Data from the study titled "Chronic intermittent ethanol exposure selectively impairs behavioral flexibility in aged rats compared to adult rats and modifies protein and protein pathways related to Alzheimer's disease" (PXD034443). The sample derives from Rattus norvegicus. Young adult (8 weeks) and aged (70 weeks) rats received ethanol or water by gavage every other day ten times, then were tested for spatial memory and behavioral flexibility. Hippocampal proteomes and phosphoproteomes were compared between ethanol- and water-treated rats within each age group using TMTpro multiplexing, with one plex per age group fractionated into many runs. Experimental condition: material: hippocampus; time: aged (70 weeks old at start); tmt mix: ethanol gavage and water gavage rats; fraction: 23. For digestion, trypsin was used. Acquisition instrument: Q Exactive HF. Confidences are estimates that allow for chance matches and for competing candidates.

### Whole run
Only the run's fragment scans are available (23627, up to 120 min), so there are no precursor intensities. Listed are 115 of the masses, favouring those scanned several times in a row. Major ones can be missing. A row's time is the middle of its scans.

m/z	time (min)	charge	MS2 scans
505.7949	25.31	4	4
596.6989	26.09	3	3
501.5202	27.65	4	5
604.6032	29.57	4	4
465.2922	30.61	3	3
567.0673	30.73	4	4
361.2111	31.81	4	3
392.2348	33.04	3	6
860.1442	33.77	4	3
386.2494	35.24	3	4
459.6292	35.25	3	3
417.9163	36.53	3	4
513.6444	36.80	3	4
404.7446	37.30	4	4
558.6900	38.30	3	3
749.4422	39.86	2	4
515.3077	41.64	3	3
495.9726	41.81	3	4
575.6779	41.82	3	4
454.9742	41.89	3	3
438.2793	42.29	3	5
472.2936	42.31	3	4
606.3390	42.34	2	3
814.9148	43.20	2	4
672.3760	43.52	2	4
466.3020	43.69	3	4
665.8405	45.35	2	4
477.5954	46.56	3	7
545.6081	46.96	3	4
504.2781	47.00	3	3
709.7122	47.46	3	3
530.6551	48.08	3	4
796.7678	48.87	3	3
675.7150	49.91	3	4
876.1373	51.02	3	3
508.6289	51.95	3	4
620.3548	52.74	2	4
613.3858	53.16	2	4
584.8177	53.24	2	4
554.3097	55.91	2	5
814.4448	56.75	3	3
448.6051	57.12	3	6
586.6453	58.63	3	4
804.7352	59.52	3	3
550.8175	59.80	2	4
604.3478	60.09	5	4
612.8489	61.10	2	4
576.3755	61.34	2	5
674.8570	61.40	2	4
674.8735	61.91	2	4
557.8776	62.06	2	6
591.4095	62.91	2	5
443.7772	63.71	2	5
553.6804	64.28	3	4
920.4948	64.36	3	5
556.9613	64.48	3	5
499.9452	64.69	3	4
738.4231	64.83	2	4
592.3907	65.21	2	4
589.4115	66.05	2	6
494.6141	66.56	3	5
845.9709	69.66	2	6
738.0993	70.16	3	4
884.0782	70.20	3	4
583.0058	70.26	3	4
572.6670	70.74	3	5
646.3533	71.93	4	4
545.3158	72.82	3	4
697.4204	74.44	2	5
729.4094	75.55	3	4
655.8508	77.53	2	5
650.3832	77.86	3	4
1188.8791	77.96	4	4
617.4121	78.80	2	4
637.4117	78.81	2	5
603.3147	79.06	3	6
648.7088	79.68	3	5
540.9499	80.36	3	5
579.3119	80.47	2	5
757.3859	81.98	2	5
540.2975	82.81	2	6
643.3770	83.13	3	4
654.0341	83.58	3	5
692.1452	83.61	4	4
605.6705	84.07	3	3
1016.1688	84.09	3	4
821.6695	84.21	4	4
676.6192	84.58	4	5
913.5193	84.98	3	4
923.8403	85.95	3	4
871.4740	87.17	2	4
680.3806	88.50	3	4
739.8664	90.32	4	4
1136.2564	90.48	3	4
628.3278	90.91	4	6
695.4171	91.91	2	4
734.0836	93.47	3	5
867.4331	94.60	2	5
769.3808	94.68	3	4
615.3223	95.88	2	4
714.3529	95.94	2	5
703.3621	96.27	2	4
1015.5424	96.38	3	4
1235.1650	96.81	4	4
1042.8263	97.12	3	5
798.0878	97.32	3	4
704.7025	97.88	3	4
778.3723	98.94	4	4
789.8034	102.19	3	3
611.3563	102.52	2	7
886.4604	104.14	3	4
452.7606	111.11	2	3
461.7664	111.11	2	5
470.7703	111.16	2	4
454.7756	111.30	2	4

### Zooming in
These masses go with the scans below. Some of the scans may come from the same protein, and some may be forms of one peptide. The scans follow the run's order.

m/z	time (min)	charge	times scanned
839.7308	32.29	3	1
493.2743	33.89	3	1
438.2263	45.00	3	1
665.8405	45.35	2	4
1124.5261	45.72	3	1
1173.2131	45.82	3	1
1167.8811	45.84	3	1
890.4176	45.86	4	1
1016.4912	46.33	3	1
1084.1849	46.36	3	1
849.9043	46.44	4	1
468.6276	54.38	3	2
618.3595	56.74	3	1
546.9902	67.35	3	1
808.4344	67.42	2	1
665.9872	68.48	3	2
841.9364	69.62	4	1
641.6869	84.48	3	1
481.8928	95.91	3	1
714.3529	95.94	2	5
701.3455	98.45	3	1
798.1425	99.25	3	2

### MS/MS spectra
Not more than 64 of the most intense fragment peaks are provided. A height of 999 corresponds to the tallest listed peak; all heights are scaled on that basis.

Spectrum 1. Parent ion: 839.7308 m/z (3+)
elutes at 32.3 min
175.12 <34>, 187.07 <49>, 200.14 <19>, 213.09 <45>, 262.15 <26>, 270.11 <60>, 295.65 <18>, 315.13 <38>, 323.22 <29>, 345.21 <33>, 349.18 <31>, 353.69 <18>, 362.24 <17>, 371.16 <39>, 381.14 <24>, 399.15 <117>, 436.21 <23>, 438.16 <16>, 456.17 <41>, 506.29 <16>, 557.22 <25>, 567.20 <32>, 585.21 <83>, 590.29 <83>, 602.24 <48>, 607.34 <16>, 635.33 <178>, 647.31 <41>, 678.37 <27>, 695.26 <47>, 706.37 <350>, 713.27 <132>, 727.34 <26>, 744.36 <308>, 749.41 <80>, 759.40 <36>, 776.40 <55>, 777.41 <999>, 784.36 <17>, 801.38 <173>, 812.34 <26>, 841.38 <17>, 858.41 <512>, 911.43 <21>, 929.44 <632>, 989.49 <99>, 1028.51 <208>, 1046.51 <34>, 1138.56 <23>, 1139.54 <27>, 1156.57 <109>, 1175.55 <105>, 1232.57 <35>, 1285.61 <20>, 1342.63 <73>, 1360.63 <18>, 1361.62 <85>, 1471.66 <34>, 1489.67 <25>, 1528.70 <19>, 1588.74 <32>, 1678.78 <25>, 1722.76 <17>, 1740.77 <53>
Assignments:
175.12  y1
262.15  y2
349.18  y3
436.21  y4
590.29  y6
295.65  y6++
647.31  y7
744.36  y8
801.38  y9
858.41  y10
929.44  y11
1028.51  y12
1156.57  y13
1285.61  y14
1342.63  y15
1471.66  y16
1528.70  y17
1740.77  y19
362.24  b1
506.29  b3
635.33  b4
706.37  b5
777.41  b6
989.49  b8
1046.51  b9
1175.55  b10
1232.57  b11
1361.62  b12
1489.67  b13
1588.74  b14
727.34  y8-NH3
784.36  y9-NH3
841.38  y10-NH3
911.43  y11-H2O
1138.56  y13-H2O
1139.54  y13-NH3
1722.76  y19-H2O
759.40  b6-H2O
607.34  a4
678.37  a5
749.41  a6
187.07  internal-GE
213.09  internal-PD
270.11  internal-PDG
315.13  internal-GEQ
399.15  internal-PDGE
456.17  internal-PDGEG
585.21  internal-PDGEGE
Peptide: (tmtpro)-GSGEAAPDGEGEQVAGGPGPGSSSR
Confidence: 0.99

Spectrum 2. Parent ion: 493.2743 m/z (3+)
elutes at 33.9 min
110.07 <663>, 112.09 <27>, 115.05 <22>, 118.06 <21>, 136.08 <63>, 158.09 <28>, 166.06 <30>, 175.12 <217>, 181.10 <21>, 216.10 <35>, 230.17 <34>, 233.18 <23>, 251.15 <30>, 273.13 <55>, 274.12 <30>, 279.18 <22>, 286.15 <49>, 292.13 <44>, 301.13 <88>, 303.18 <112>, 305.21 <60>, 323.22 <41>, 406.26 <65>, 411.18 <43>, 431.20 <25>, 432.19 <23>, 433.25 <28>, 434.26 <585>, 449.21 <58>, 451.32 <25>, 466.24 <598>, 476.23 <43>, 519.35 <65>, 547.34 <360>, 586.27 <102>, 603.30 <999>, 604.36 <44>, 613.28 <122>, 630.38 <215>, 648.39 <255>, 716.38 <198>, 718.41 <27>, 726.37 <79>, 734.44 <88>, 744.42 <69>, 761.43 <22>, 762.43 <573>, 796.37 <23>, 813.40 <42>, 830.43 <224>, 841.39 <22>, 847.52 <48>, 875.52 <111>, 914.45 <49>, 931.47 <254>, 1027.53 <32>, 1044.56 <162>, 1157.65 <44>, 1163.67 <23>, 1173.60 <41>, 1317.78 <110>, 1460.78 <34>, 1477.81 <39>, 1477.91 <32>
Assignments:
175.12  y1
303.18  y2
466.24  y3
603.30  y4
716.38  y5
830.43  y6
931.47  y7
1044.56  y8
434.26  b1
547.34  b2
648.39  b3
762.43  b4
875.52  b5
158.09  y1-NH3
286.15  y2-NH3
449.21  y3-NH3
586.27  y4-NH3
813.40  y6-NH3
914.45  y7-NH3
1027.53  y8-NH3
630.38  b3-H2O
744.42  b4-H2O
406.26  a1
519.35  a2
734.44  a4
847.52  a5
1477.81  precursor
216.10  internal-TN
251.15  internal-IH
273.13  internal-HY-CO
292.13  internal-YQ
301.13  internal-HY
110.07  imm H
112.09  imm R-NH3
136.08  imm Y
305.21  tag ion
Peptide: (tmtpro)-EITNIHYQR
Confidence: 0.99

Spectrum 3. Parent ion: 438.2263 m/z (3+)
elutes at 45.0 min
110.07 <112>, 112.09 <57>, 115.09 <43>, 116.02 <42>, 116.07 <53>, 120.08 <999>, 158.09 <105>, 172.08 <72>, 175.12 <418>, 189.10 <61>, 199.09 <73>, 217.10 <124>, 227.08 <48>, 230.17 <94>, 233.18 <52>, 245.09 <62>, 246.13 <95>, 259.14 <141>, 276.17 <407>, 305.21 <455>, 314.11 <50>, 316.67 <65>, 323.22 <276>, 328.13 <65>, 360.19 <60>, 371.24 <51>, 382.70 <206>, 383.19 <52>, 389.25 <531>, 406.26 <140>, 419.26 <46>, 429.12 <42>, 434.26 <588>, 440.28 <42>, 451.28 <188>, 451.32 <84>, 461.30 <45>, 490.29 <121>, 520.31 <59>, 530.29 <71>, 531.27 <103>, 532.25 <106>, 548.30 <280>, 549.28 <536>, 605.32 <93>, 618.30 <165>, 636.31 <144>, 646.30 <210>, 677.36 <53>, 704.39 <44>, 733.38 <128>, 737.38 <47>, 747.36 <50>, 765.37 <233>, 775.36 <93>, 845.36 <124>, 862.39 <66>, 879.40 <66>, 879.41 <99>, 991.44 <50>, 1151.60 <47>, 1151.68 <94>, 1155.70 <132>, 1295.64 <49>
Assignments:
175.12  y1
276.17  y2
389.25  y3
549.28  y4
618.30  y5
765.37  y6
383.19  y6++
879.41  y7
434.26  b1
548.30  b2
158.09  y1-NH3
259.14  y2-NH3
371.24  y3-H2O
532.25  y4-NH3
862.39  y7-NH3
530.29  b2-H2O
531.27  b2-NH3
677.36  b3-H2O
747.36  b4-NH3
406.26  a1
520.31  a2
189.10  internal-FS(-h2o)-CO
199.09  internal-FS(-h2o)-H2O
217.10  internal-FS(-h2o)
112.09  imm R-NH3
120.08  imm F
305.21  tag ion
Peptide: (tmtpro)-ENFS(-h2o)C(cam)LTR
Confidence: 0.60

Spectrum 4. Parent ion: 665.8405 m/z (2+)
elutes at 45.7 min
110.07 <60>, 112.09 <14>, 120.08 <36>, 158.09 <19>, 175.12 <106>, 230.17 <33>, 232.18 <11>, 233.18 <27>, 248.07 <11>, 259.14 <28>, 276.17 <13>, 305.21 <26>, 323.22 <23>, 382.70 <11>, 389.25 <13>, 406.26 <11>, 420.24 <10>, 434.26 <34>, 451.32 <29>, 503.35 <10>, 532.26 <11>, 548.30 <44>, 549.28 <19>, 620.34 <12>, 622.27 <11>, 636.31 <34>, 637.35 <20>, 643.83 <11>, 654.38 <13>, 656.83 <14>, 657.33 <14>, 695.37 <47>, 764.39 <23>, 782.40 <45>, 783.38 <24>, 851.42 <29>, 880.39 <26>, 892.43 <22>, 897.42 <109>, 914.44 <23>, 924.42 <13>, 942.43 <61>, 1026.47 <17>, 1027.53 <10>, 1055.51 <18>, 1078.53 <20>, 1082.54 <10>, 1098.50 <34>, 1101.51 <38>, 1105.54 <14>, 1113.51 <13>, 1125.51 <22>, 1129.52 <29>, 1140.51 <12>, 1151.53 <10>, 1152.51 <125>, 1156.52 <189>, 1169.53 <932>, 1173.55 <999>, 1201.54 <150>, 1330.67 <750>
Assignments:
175.12  y1
276.17  y2
389.25  y3
549.28  y4
636.31  y5
783.38  y6
897.42  y7
434.26  b1
548.30  b2
695.37  b3
782.40  b4
942.43  b5
1055.51  b6
158.09  y1-NH3
259.14  y2-NH3
532.26  y4-NH3
880.39  y7-NH3
764.39  b4-H2O
924.42  b5-H2O
406.26  a1
914.44  a5
1027.53  a6
656.83  precursor-H2O++
657.33  precursor-NH3++
1330.67  precursor
112.09  imm R-NH3
120.08  imm F
305.21  tag ion
Peptide: (tmtpro)-ENFSC(cam)LTR
Confidence: 0.99

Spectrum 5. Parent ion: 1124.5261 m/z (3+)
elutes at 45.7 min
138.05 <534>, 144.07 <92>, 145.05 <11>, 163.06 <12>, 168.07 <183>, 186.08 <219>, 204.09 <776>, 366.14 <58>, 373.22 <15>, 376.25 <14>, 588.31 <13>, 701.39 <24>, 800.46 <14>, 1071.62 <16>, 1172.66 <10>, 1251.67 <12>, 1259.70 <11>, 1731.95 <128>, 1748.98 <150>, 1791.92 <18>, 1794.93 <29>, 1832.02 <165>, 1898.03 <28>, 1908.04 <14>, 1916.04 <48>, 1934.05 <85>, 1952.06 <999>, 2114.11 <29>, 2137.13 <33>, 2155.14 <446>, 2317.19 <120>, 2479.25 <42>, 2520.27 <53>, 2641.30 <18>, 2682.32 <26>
Assignments:
373.22  y3
588.31  y5
701.39  y6
800.46  y7
1071.62  y10
1172.66  y11
1259.70  y12
376.25  b1
138.05  oxonium HexNAc fragment
144.07  oxonium HexNAc fragment
168.07  oxonium HexNAc-2H2O
186.08  oxonium HexNAc-H2O
204.09  oxonium HexNAc
366.14  oxonium HexHexNAc
1748.98  Y0
1952.06  Y1
2155.14  Y2
2317.19  Y3
2479.25  Y4
2641.30  Y5
Peptide: (tmtpro)-AN(HexNAc4Hex5)STGTLVITNPTR
Confidence: 0.90

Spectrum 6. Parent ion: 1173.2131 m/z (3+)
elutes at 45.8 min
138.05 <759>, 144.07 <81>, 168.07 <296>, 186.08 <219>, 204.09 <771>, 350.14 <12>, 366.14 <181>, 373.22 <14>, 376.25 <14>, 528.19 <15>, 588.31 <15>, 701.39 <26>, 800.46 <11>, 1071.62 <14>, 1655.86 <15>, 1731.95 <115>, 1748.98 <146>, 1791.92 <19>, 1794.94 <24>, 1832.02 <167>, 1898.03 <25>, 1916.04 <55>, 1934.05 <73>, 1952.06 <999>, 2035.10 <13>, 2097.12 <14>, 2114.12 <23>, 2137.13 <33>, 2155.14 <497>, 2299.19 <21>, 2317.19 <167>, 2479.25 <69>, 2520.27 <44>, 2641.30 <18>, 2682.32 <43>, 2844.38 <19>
Assignments:
373.22  y3
588.31  y5
701.39  y6
800.46  y7
1071.62  y10
376.25  b1
138.05  oxonium HexNAc fragment
144.07  oxonium HexNAc fragment
168.07  oxonium HexNAc-2H2O
186.08  oxonium HexNAc-H2O
204.09  oxonium HexNAc
366.14  oxonium HexHexNAc
528.19  oxonium Hex2HexNAc
1748.98  Y0
1952.06  Y1
2155.14  Y2
2317.19  Y3
2479.25  Y4
2641.30  Y5
Peptide: (tmtpro)-ANSTGTLVITNPTR, glycosylated (about 1769 Da of glycan, composition uncertain)
Confidence: 0.90

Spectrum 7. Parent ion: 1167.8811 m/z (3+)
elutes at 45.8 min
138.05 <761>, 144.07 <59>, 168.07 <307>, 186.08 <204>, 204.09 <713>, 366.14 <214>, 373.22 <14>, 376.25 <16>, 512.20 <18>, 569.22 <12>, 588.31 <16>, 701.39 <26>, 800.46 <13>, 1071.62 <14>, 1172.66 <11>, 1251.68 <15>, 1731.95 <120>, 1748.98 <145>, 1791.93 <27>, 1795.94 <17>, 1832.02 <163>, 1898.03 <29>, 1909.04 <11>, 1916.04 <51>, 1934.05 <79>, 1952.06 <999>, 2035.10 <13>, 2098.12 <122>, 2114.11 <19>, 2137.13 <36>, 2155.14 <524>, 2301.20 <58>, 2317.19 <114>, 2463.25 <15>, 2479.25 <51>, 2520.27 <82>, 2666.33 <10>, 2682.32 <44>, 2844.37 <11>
Assignments:
373.22  y3
588.31  y5
701.39  y6
800.46  y7
1071.62  y10
1172.66  y11
376.25  b1
138.05  oxonium HexNAc fragment
144.07  oxonium HexNAc fragment
168.07  oxonium HexNAc-2H2O
186.08  oxonium HexNAc-H2O
204.09  oxonium HexNAc
366.14  oxonium HexHexNAc
512.20  oxonium HexHexNAcFuc
1748.98  Y0
1952.06  Y1
2098.12  Y1+Fuc
2155.14  Y2
2301.20  Y2+Fuc
2317.19  Y3
2479.25  Y4
Peptide: (tmtpro)-ANSTGTLVITNPTR, glycosylated (about 1753 Da of glycan, composition uncertain)
Confidence: 0.90

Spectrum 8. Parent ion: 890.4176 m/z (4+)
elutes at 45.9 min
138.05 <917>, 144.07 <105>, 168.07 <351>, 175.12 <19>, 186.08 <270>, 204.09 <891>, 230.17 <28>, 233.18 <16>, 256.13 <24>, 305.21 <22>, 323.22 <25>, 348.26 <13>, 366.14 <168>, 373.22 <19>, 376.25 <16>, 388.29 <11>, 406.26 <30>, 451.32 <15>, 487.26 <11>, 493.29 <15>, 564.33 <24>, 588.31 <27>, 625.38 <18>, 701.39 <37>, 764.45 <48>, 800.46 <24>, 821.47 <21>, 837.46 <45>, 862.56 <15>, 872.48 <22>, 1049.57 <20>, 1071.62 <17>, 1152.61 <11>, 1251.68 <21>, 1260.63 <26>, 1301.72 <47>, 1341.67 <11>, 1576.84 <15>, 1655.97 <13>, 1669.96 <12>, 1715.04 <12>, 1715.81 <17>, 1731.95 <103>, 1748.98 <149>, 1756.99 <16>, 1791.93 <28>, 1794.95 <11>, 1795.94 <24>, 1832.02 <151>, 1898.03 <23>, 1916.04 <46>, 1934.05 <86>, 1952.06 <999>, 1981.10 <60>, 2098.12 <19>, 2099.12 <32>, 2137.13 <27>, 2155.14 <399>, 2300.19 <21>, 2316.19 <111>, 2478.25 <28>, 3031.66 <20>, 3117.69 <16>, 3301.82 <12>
Assignments:
175.12  y1
373.22  y3
487.26  y4
588.31  y5
701.39  y6
800.46  y7
1071.62  y10
376.25  b1
348.26  a1
138.05  oxonium HexNAc fragment
144.07  oxonium HexNAc fragment
168.07  oxonium HexNAc-2H2O
186.08  oxonium HexNAc-H2O
204.09  oxonium HexNAc
366.14  oxonium HexHexNAc
1049.57  Y1+Fuc++
1748.98  Y0
1952.06  Y1
2098.12  Y1+Fuc
2155.14  Y2
305.21  tag ion
2099.12  Y1+Fuc 13C
Peptide: (tmtpro)-AN(HexNAc5Hex4Fuc1)STGTLVITNPTR
Confidence: 0.90

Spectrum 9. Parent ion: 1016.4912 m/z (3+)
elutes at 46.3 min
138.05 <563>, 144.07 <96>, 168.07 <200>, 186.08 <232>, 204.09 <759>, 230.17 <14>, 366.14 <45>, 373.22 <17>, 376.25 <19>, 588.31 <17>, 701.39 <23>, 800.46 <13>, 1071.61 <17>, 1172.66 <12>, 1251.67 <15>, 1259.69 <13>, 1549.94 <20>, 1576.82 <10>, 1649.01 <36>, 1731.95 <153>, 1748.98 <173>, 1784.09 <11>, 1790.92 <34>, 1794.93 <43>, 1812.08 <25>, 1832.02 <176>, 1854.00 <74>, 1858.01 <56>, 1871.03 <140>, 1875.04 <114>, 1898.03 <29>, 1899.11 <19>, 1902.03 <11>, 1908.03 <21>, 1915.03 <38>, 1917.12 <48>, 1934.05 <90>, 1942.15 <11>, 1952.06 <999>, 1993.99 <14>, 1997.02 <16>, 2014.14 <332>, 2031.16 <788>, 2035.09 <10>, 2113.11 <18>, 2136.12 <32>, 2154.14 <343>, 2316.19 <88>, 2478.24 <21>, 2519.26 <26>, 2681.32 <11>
Assignments:
373.22  y3
588.31  y5
701.39  y6
800.46  y7
1071.61  y10
1172.66  y11
1259.69  y12
376.25  b1
138.05  oxonium HexNAc fragment
144.07  oxonium HexNAc fragment
168.07  oxonium HexNAc-2H2O
186.08  oxonium HexNAc-H2O
204.09  oxonium HexNAc
366.14  oxonium HexHexNAc
1748.98  Y0
1952.06  Y1
Peptide: (tmtpro)-AN(HexNAc4Hex3)STGTLVITNPTR
Confidence: 0.90

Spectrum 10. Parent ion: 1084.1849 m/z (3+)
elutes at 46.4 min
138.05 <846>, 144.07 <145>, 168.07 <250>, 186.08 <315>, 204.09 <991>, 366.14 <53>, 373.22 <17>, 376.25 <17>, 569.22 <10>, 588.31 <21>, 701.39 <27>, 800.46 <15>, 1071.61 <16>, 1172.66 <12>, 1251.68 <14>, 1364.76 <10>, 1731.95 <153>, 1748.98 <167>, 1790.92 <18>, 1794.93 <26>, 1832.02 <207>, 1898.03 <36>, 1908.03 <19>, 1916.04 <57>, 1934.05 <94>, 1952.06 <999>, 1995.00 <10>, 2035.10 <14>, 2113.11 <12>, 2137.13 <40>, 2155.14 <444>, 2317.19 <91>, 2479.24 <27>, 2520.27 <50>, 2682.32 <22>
Assignments:
373.22  y3
588.31  y5
701.39  y6
800.46  y7
1071.61  y10
1172.66  y11
376.25  b1
138.05  oxonium HexNAc fragment
144.07  oxonium HexNAc fragment
168.07  oxonium HexNAc-2H2O
186.08  oxonium HexNAc-H2O
204.09  oxonium HexNAc
366.14  oxonium HexHexNAc
1748.98  Y0
1952.06  Y1
2155.14  Y2
2317.19  Y3
2479.24  Y4
Peptide: (tmtpro)-AN(HexNAc5Hex3)STGTLVITNPTR
Confidence: 0.90

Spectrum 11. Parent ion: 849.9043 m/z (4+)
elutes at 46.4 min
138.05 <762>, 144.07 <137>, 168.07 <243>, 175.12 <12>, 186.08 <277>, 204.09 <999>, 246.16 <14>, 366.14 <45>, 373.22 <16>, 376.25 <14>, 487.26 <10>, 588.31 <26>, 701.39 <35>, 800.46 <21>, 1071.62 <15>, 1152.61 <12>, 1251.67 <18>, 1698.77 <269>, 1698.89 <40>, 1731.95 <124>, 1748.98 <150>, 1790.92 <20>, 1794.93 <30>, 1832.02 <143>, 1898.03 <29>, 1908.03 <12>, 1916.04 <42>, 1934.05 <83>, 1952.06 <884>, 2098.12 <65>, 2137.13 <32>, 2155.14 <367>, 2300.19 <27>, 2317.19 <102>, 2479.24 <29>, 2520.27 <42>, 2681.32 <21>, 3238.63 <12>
Assignments:
175.12  y1
373.22  y3
487.26  y4
588.31  y5
701.39  y6
800.46  y7
1071.62  y10
376.25  b1
138.05  oxonium HexNAc fragment
144.07  oxonium HexNAc fragment
168.07  oxonium HexNAc-2H2O
186.08  oxonium HexNAc-H2O
204.09  oxonium HexNAc
366.14  oxonium HexHexNAc
1748.98  Y0
1952.06  Y1
2098.12  Y1+Fuc
2155.14  Y2
2317.19  Y3
2479.24  Y4
Peptide: (tmtpro)-AN(HexNAc5Hex3Fuc1)STGTLVITNPTR
Confidence: 0.90

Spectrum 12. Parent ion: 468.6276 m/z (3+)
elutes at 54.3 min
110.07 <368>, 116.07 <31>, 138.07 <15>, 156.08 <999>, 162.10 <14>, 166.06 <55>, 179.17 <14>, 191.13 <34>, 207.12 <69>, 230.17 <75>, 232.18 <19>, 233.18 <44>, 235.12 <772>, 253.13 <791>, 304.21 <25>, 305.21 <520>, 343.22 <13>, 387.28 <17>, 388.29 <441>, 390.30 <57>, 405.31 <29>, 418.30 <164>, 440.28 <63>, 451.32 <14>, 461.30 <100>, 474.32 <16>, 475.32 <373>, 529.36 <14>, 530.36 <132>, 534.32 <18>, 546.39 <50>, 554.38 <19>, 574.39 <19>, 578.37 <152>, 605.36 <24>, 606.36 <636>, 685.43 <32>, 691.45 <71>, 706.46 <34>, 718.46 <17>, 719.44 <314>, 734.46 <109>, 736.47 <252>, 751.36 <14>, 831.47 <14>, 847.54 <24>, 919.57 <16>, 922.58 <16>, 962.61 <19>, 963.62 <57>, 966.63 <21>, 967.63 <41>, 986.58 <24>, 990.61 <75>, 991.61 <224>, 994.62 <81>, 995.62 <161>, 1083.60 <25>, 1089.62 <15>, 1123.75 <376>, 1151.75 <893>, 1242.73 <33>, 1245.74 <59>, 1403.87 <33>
Assignments:
685.43  y6
343.22  y6++
986.58  y9
418.30  b1
475.32  b2
719.44  b4
390.30  a1
691.45  a4
1403.87  precursor
305.21  tag ion
Peptide: (tmtpro)-LGPFLLNAVR
Confidence: 0.75

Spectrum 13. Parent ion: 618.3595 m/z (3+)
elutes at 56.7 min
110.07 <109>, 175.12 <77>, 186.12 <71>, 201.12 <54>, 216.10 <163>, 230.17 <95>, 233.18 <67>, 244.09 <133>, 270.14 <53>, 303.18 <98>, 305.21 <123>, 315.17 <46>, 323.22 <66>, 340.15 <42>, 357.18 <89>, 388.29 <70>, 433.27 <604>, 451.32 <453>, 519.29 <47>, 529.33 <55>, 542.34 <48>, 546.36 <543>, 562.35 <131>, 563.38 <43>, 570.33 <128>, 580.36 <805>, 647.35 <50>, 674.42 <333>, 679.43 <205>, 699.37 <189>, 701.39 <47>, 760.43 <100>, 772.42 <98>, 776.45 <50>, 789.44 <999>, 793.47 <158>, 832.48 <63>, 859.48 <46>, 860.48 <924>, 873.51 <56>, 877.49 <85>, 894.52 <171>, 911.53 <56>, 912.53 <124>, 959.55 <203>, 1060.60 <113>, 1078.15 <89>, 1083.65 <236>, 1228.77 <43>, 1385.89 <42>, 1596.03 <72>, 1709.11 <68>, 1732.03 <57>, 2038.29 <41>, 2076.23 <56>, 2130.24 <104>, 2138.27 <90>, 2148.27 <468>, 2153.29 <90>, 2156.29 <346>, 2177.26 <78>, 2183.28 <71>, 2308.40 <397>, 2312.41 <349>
Assignments:
451.32  y1
580.36  y2
679.43  y3
793.47  y4
894.52  y5
433.27  b1
546.36  b2
674.42  b3
789.44  b4
860.48  b5
959.55  b6
1060.60  b7
562.35  y2-H2O
776.45  y4-NH3
877.49  y5-NH3
529.33  b2-NH3
772.42  b4-NH3
832.48  a5
201.12  internal-VT
216.10  internal-TN
244.09  internal-QD
315.17  internal-VTN
357.18  internal-LQD
305.21  tag ion
Peptide: (tmtpro)-QLQDAVTNVEK(tmtpro)
Confidence: 0.99
Likely interfering peptide: (tmtpro)-K(tmtpro)SEK(tmtpro)PLILQSLGSR [z=4] - y1 175.12, y5 519.29, y6 647.35, y7 760.43, y8 873.51, y10 1083.65, b4 1385.89, b6 1596.03, b7 1709.11, y13 1732.03

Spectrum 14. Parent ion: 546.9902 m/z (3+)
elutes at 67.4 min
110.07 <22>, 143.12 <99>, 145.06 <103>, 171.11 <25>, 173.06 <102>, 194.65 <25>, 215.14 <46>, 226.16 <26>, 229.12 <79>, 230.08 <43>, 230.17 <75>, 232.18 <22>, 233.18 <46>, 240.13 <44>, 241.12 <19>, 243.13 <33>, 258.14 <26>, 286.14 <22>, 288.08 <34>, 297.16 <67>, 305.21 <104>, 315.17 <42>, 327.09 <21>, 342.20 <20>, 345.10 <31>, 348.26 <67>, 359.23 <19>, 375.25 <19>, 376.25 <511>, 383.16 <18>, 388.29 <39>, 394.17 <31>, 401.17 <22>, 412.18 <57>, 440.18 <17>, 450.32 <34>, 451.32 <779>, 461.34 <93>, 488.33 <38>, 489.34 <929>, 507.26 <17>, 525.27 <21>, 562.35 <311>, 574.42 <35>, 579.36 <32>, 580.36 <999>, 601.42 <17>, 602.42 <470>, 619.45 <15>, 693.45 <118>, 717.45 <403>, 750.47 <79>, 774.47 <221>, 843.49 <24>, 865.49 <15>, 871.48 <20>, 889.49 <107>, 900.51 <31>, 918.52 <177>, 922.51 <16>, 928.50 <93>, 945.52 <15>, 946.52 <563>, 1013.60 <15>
Assignments:
451.32  y1
226.16  y1++
580.36  y2
693.45  y3
750.47  y4
865.49  y5
922.51  y6
376.25  b1
489.34  b2
602.42  b3
717.45  b4
774.47  b5
889.49  b6
946.52  b7
562.35  y2-H2O
871.48  b6-H2O
928.50  b7-H2O
348.26  a1
461.34  a2
574.42  a3
918.52  a7
143.12  internal-GL-CO
145.06  internal-DG-CO
171.11  internal-GL
173.06  internal-DG
215.14  internal-LE-CO
229.12  internal-LD
230.08  internal-GN(deam)G
243.13  internal-LE
286.14  internal-LDG
288.08  internal-DGN(deam)
342.20  internal-ILD
345.10  internal-DGN(deam)G
401.17  internal-LDGN(deam)
305.21  tag ion
Peptide: (tmtpro)-AILDGN(deam)GLEK(tmtpro)
Confidence: 0.99

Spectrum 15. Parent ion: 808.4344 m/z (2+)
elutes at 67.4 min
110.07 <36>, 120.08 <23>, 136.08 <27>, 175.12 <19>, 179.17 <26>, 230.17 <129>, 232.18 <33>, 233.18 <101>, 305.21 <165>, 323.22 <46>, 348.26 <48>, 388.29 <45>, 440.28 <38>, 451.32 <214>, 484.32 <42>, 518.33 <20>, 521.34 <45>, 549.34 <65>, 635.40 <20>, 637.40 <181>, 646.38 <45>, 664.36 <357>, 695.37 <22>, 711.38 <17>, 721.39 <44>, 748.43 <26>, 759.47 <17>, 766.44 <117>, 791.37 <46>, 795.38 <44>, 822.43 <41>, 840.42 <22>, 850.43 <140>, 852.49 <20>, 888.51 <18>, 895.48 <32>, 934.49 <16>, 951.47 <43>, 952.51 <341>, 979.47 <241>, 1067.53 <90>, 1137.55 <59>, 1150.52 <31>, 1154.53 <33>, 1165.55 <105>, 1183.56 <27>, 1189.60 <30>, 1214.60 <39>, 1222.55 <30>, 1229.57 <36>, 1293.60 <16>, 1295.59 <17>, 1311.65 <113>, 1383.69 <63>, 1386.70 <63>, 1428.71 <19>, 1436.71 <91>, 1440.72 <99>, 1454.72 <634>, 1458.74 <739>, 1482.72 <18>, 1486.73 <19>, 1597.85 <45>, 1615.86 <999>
Assignments:
451.32  y1
637.40  y2
766.44  y3
895.48  y4
952.51  y5
1067.53  y6
1214.60  y7
549.34  b2
664.36  b3
721.39  b4
850.43  b5
979.47  b6
1165.55  b7
748.43  y3-H2O
934.49  y5-H2O
521.34  a2
822.43  a5
951.47  a6
1137.55  a7
1615.86  precursor
120.08  imm F
305.21  tag ion
Peptide: (tmtpro)-PFDGEEWK(tmtpro)
Confidence: 0.99

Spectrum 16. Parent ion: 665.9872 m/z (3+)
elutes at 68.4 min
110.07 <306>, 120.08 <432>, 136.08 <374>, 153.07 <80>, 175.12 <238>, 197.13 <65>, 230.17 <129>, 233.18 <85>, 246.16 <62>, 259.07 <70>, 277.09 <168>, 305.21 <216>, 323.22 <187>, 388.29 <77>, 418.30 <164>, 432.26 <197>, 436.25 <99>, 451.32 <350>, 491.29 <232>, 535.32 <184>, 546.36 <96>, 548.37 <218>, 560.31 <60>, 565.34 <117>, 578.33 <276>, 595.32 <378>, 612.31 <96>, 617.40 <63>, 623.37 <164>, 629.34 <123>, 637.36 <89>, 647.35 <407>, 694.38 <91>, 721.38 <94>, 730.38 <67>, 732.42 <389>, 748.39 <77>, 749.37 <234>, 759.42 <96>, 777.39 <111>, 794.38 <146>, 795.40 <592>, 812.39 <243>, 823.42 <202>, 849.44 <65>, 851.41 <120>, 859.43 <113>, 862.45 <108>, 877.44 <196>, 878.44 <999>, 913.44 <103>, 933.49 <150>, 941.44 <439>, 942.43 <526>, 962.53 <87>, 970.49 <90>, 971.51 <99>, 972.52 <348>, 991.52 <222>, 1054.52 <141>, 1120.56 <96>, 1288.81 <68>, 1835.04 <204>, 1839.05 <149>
Assignments:
175.12  y1
246.16  y2
432.26  y4
595.32  y5
795.40  y7
942.43  y8
491.29  b1
578.33  b2
812.39  b4
941.44  b5
1054.52  b6
777.39  y7-H2O
878.44  y8-CH4SO
991.52  y9-CH4SO
1120.56  y10-CH4SO
560.31  b2-H2O
647.35  b3-H2O
748.39  b4-CH4SO
794.38  b4-H2O
877.44  b5-CH4SO
637.36  a3
913.44  a5
136.08  imm Y
305.21  tag ion
Peptide: (tmtpro)-WSSM(ox)EIM(ox)EAYSVAR
Confidence: 0.99

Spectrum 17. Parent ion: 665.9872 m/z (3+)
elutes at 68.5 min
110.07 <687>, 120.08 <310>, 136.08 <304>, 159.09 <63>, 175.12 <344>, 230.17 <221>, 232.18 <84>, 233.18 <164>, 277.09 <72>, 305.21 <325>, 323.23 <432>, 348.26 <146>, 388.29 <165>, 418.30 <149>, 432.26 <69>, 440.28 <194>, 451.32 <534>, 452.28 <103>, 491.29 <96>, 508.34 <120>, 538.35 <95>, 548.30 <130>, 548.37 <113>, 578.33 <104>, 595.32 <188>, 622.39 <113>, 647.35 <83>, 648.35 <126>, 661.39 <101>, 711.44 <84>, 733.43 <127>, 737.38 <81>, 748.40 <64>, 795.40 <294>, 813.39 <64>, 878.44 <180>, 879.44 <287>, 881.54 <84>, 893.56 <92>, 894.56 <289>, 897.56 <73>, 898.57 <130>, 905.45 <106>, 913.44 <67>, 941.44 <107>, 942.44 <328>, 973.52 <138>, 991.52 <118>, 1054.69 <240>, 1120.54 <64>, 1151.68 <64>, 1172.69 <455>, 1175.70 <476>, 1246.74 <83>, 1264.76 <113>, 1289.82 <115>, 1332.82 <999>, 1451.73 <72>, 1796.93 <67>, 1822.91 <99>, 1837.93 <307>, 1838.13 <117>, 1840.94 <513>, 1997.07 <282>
Same precursor as scan 16 and at about the same time. Shared peaks include scan 16's b1, b2, b5, y1, y4, y5, y7 and y8.
Assignments:
175.12  y1
432.26  y4
595.32  y5
795.40  y7
942.44  y8
491.29  b1
578.33  b2
941.44  b5
648.35  y6-H2O
878.44  y8-CH4SO
991.52  y9-CH4SO
647.35  b3-H2O
748.40  b4-CH4SO
913.44  a5
136.08  imm Y
159.09  imm W
305.21  tag ion
Peptide: (tmtpro)-WSSM(ox)EIM(ox)EAYSVAR
Confidence: 0.99

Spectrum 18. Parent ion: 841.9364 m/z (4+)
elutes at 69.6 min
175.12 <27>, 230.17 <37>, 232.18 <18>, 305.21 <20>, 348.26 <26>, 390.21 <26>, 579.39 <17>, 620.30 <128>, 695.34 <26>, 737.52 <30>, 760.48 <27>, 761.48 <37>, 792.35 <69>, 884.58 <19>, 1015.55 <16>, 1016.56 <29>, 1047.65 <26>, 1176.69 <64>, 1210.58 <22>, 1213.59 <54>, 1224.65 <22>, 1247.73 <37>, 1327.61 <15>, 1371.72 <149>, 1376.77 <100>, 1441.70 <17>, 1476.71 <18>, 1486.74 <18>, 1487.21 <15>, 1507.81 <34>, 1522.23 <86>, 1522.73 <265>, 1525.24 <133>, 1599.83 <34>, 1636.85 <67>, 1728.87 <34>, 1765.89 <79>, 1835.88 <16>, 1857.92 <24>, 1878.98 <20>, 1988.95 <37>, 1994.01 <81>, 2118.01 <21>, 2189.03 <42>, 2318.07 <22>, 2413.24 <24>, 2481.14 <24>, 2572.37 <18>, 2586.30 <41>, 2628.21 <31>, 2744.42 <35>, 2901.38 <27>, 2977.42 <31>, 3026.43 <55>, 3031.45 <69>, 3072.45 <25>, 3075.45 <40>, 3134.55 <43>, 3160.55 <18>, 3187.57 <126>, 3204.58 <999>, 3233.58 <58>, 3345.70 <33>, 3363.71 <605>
Assignments:
175.12  y1
390.21  y3
620.30  y5
792.35  y7
1224.65  y8
1371.72  y9
1486.74  y10
1599.83  y11
1728.87  y12
1857.92  y13
1988.95  y14
2118.01  y15
2189.03  y16
2318.07  y17
2481.14  y18
2628.21  y19
737.52  b1
884.58  b2
1047.65  b3
1176.69  b4
1247.73  b5
1376.77  b6
1507.81  b7
1636.85  b8
1765.89  b9
1878.98  b10
1994.01  b11
305.21  tag ion
Peptide: (tmtpro)-K(tmtpro)FYEAEMEELDFK(tmtpro)GDTEQSR
Confidence: 0.99

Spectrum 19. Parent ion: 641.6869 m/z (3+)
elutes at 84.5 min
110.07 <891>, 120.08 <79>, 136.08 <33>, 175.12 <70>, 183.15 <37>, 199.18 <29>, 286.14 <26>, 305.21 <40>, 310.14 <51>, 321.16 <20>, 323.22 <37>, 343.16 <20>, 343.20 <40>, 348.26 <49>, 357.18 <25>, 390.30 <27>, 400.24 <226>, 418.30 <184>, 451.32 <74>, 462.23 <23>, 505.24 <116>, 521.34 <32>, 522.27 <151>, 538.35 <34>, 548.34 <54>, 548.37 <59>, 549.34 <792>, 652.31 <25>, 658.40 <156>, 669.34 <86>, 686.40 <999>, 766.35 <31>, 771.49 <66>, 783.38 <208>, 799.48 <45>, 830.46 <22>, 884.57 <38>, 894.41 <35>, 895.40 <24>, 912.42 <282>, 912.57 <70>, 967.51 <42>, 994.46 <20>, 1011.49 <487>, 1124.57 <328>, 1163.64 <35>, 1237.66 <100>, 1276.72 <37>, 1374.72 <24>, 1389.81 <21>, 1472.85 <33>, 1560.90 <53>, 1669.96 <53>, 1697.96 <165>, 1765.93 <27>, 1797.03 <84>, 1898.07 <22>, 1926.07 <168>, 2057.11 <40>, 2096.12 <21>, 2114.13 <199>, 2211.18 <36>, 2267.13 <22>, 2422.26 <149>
Assignments:
175.12  y1
522.27  y4
669.34  y5
783.38  y6
912.42  y7
1011.49  y8
1124.57  y9
1237.66  y10
1374.72  y11
418.30  b1
549.34  b2
686.40  b3
799.48  b4
400.24  b4++
912.57  b5
321.16  y2-NH3
505.24  y4-NH3
652.31  y5-NH3
766.35  y6-NH3
894.41  y7-H2O
895.40  y7-NH3
994.46  y8-NH3
390.30  a1
521.34  a2
658.40  a3
771.49  a4
884.57  a5
343.16  internal-VEN
110.07  imm H
120.08  imm F
136.08  imm Y
305.21  tag ion
Peptide: (tmtpro)-LMHLIVENFPSYR
Confidence: 0.99

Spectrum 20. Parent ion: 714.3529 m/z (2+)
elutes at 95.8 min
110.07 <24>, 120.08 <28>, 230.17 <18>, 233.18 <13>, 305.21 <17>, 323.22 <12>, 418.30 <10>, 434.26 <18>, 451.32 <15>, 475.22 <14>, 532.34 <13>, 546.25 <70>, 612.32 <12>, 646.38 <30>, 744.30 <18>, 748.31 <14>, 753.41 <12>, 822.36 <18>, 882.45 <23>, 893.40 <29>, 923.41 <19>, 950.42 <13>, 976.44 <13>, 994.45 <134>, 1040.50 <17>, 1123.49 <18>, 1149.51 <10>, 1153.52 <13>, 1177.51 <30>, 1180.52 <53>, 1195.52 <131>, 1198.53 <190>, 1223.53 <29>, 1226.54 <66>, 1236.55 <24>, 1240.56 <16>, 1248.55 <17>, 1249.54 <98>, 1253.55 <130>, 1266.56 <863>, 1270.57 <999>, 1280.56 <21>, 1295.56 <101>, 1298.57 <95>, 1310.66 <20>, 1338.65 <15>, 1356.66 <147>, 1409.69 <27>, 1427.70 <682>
Assignments: no ion series assigned
Peptide: unidentified

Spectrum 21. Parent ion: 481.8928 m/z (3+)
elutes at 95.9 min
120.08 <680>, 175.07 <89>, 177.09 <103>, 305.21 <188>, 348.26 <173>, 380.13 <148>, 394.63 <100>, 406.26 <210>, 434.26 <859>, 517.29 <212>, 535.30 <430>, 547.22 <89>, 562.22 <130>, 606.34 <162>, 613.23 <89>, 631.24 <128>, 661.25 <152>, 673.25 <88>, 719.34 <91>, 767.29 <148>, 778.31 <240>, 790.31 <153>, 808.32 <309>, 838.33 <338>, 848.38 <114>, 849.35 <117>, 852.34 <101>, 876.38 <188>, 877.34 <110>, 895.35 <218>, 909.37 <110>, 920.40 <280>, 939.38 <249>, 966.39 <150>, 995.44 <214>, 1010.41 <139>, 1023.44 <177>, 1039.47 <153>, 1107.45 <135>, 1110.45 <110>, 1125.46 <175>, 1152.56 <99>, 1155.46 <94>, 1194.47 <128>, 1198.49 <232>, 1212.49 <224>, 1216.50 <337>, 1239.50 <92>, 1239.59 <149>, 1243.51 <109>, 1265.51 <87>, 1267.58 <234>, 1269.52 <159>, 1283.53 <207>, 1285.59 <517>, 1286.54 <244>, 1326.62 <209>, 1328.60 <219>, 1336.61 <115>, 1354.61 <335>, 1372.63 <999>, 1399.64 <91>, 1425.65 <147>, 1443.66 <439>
Assignments:
177.09  y2
838.33  y7
909.37  y8
1010.41  y9
434.26  b1
535.30  b2
606.34  b3
920.40  b5
1267.58  b8
1354.61  b9
673.25  y6-H2O
517.29  b2-H2O
1336.61  b9-H2O
406.26  a1
1239.59  a8
1326.62  a9
1443.66  precursor
120.08  imm F
305.21  tag ion
Peptide: (tmtpro)-ETAFEFLSSA + a calcium ion in place of two protons (+37.947 Da) (site open)
Confidence: 0.90

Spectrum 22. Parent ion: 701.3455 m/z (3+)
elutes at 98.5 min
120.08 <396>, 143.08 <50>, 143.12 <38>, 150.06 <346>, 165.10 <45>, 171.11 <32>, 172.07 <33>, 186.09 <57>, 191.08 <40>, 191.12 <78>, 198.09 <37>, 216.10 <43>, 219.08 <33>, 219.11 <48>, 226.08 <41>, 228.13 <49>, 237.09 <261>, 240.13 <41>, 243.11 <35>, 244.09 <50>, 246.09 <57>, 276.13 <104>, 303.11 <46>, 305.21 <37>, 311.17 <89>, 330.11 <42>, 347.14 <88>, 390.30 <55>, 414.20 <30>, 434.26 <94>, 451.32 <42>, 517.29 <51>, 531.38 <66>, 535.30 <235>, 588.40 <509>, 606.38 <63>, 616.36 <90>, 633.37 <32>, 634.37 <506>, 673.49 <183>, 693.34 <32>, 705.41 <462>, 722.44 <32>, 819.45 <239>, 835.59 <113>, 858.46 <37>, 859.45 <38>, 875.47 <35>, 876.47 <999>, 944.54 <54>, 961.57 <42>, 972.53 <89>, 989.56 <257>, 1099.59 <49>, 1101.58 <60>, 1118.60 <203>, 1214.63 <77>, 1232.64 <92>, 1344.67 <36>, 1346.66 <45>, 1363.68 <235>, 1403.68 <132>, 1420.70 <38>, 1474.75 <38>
Assignments:
150.06  y1
237.09  y2
434.26  b1
535.30  b2
634.37  b3
705.41  b4
819.45  b5
876.47  b6
989.56  b7
1118.60  b8
1232.64  b9
1363.68  b10
1420.70  b11
219.08  y2-H2O
347.14  y3-H2O
517.29  b2-H2O
616.36  b3-H2O
858.46  b6-H2O
859.45  b6-NH3
972.53  b7-NH3
1101.58  b8-NH3
1214.63  b9-H2O
1346.66  b10-NH3
1403.68  b11-NH3
606.38  a3
961.57  a7
143.12  internal-VA-CO
171.11  internal-VA
172.07  internal-NG
186.09  internal-AN
191.12  internal-AF-CO
198.09  internal-QS-H2O
216.10  internal-QS
219.11  internal-AF
226.08  internal-EN-H2O
228.13  internal-GVA
243.11  internal-ANG
244.09  internal-EN
246.09  internal-NM
276.13  internal-FQ
303.11  internal-NMG
414.20  internal-NGLE
120.08  imm F
305.21  tag ion
Peptide: (tmtpro)-ETVANGLENMGVAFQSM
Confidence: 0.99

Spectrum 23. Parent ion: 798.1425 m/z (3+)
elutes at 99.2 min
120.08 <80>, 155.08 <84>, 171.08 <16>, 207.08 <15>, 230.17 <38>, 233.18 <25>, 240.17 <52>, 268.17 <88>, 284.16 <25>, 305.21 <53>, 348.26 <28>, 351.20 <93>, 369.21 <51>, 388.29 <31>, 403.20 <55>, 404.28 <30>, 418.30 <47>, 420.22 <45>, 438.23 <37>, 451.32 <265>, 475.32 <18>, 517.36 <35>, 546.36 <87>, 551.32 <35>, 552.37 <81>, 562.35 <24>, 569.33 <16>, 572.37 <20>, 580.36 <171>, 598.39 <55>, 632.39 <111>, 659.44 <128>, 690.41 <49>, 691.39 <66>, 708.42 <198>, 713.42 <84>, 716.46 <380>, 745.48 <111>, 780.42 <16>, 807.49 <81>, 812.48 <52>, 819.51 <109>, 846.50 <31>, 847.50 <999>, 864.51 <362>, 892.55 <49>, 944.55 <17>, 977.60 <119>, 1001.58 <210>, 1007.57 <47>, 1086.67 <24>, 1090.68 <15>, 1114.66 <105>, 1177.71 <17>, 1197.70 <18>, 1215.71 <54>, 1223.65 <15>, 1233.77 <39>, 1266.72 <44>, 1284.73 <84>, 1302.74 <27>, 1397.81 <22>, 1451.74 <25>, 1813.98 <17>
Assignments:
451.32  y1
580.36  y2
708.42  y3
807.49  y4
864.51  y5
977.60  y6
1090.68  y7
1177.71  y8
418.30  b1
475.32  b2
546.36  b3
659.44  b4
716.46  b5
847.50  b6
944.55  b7
1001.58  b8
1114.66  b9
1215.71  b10
1302.74  b11
562.35  y2-H2O
690.41  y3-H2O
691.39  y3-NH3
846.50  y5-H2O
1197.70  b10-H2O
1284.73  b11-H2O
1397.81  b12-H2O
819.51  a6
1086.67  a9
155.08  internal-PG
268.17  internal-PGL
369.21  internal-PGLT
569.33  internal-PGLTSL
305.21  tag ion
Peptide: (tmtpro)-LGAIGMPGLTSLIGVQEK(tmtpro)
Confidence: 0.99

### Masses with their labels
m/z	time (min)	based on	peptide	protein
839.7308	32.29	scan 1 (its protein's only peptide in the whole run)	(tmtpro)-GSGEAAPDGEGEQVAGGPGPGSSSR	Fiz1 (rests on one peptide)
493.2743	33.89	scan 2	(tmtpro)-EITNIHYQR	Cntn1
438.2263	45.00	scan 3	(tmtpro)-ENFS(-h2o)C(cam)LTR (uncertain)	Mdh1, if the peptide is right
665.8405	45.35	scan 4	(tmtpro)-ENFSC(cam)LTR	Mdh1
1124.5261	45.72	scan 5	(tmtpro)-AN(HexNAc4Hex5)STGTLVITNPTR	Cntn1
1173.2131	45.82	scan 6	(tmtpro)-ANSTGTLVITNPTR with an N-glycan of about 1769 Da, composition not settled	Cntn1
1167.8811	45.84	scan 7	(tmtpro)-ANSTGTLVITNPTR, glycosylated (about 1753 Da of glycan, composition uncertain)	Cntn1
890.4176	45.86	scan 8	(tmtpro)-AN(HexNAc5Hex4Fuc1)STGTLVITNPTR	Cntn1
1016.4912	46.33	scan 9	(tmtpro)-AN(HexNAc4Hex3)STGTLVITNPTR	Cntn1
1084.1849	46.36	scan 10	(tmtpro)-AN(HexNAc5Hex3)STGTLVITNPTR	Cntn1
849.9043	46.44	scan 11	(tmtpro)-AN(HexNAc5Hex3Fuc1)STGTLVITNPTR	Cntn1
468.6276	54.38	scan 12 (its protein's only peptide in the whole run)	(tmtpro)-LGPFLLNAVR (uncertain)	Tcaf1, if the peptide is right (rests on one peptide)
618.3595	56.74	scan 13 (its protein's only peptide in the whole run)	(tmtpro)-QLQDAVTNVEK(tmtpro)	Cibar1 (rests on one peptide)
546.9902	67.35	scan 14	(tmtpro)-AILDGN(deam)GLEK(tmtpro)	Ptgr2
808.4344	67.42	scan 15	(tmtpro)-PFDGEEWK(tmtpro)	Cntn1
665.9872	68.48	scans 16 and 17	(tmtpro)-WSSM(ox)EIM(ox)EAYSVAR	Kcnab2
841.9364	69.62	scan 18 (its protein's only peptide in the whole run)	(tmtpro)-K(tmtpro)FYEAEMEELDFK(tmtpro)GDTEQSR	Serpinb6a (rests on one peptide)
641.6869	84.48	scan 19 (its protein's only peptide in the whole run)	(tmtpro)-LMHLIVENFPSYR	Qng1 (rests on one peptide)
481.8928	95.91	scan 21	(tmtpro)-ETAFEFLSSA plus a calcium ion in place of two protons (+37.947 Da), site not determined	Mdh1
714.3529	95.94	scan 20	no label	-
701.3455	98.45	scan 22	(tmtpro)-ETVANGLENMGVAFQSM	Ptgr2
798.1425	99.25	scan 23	(tmtpro)-LGAIGMPGLTSLIGVQEK(tmtpro)	Ptgr2

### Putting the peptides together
- Scans 2, 5, 6, 7, 8, 9, 10, 11 and 15: 3 peptides of Contactin-1 (Cntn1, Q63198). These scans cover residues 493-506, 552-560 and 750-757 of its 1021 residues.
- Scans 4 and 21: 2 peptides of Malate dehydrogenase, cytoplasmic (Mdh1, O88989). These scans cover residues 150-157 and 325-334 of its 334 residues. Scan 3 may belong here too.
- Scans 14, 22 and 23: 3 peptides of Prostaglandin reductase 2 (Ptgr2, Q5BK81). These scans cover residues 107-116, 130-147 and 316-332 of its 351 residues.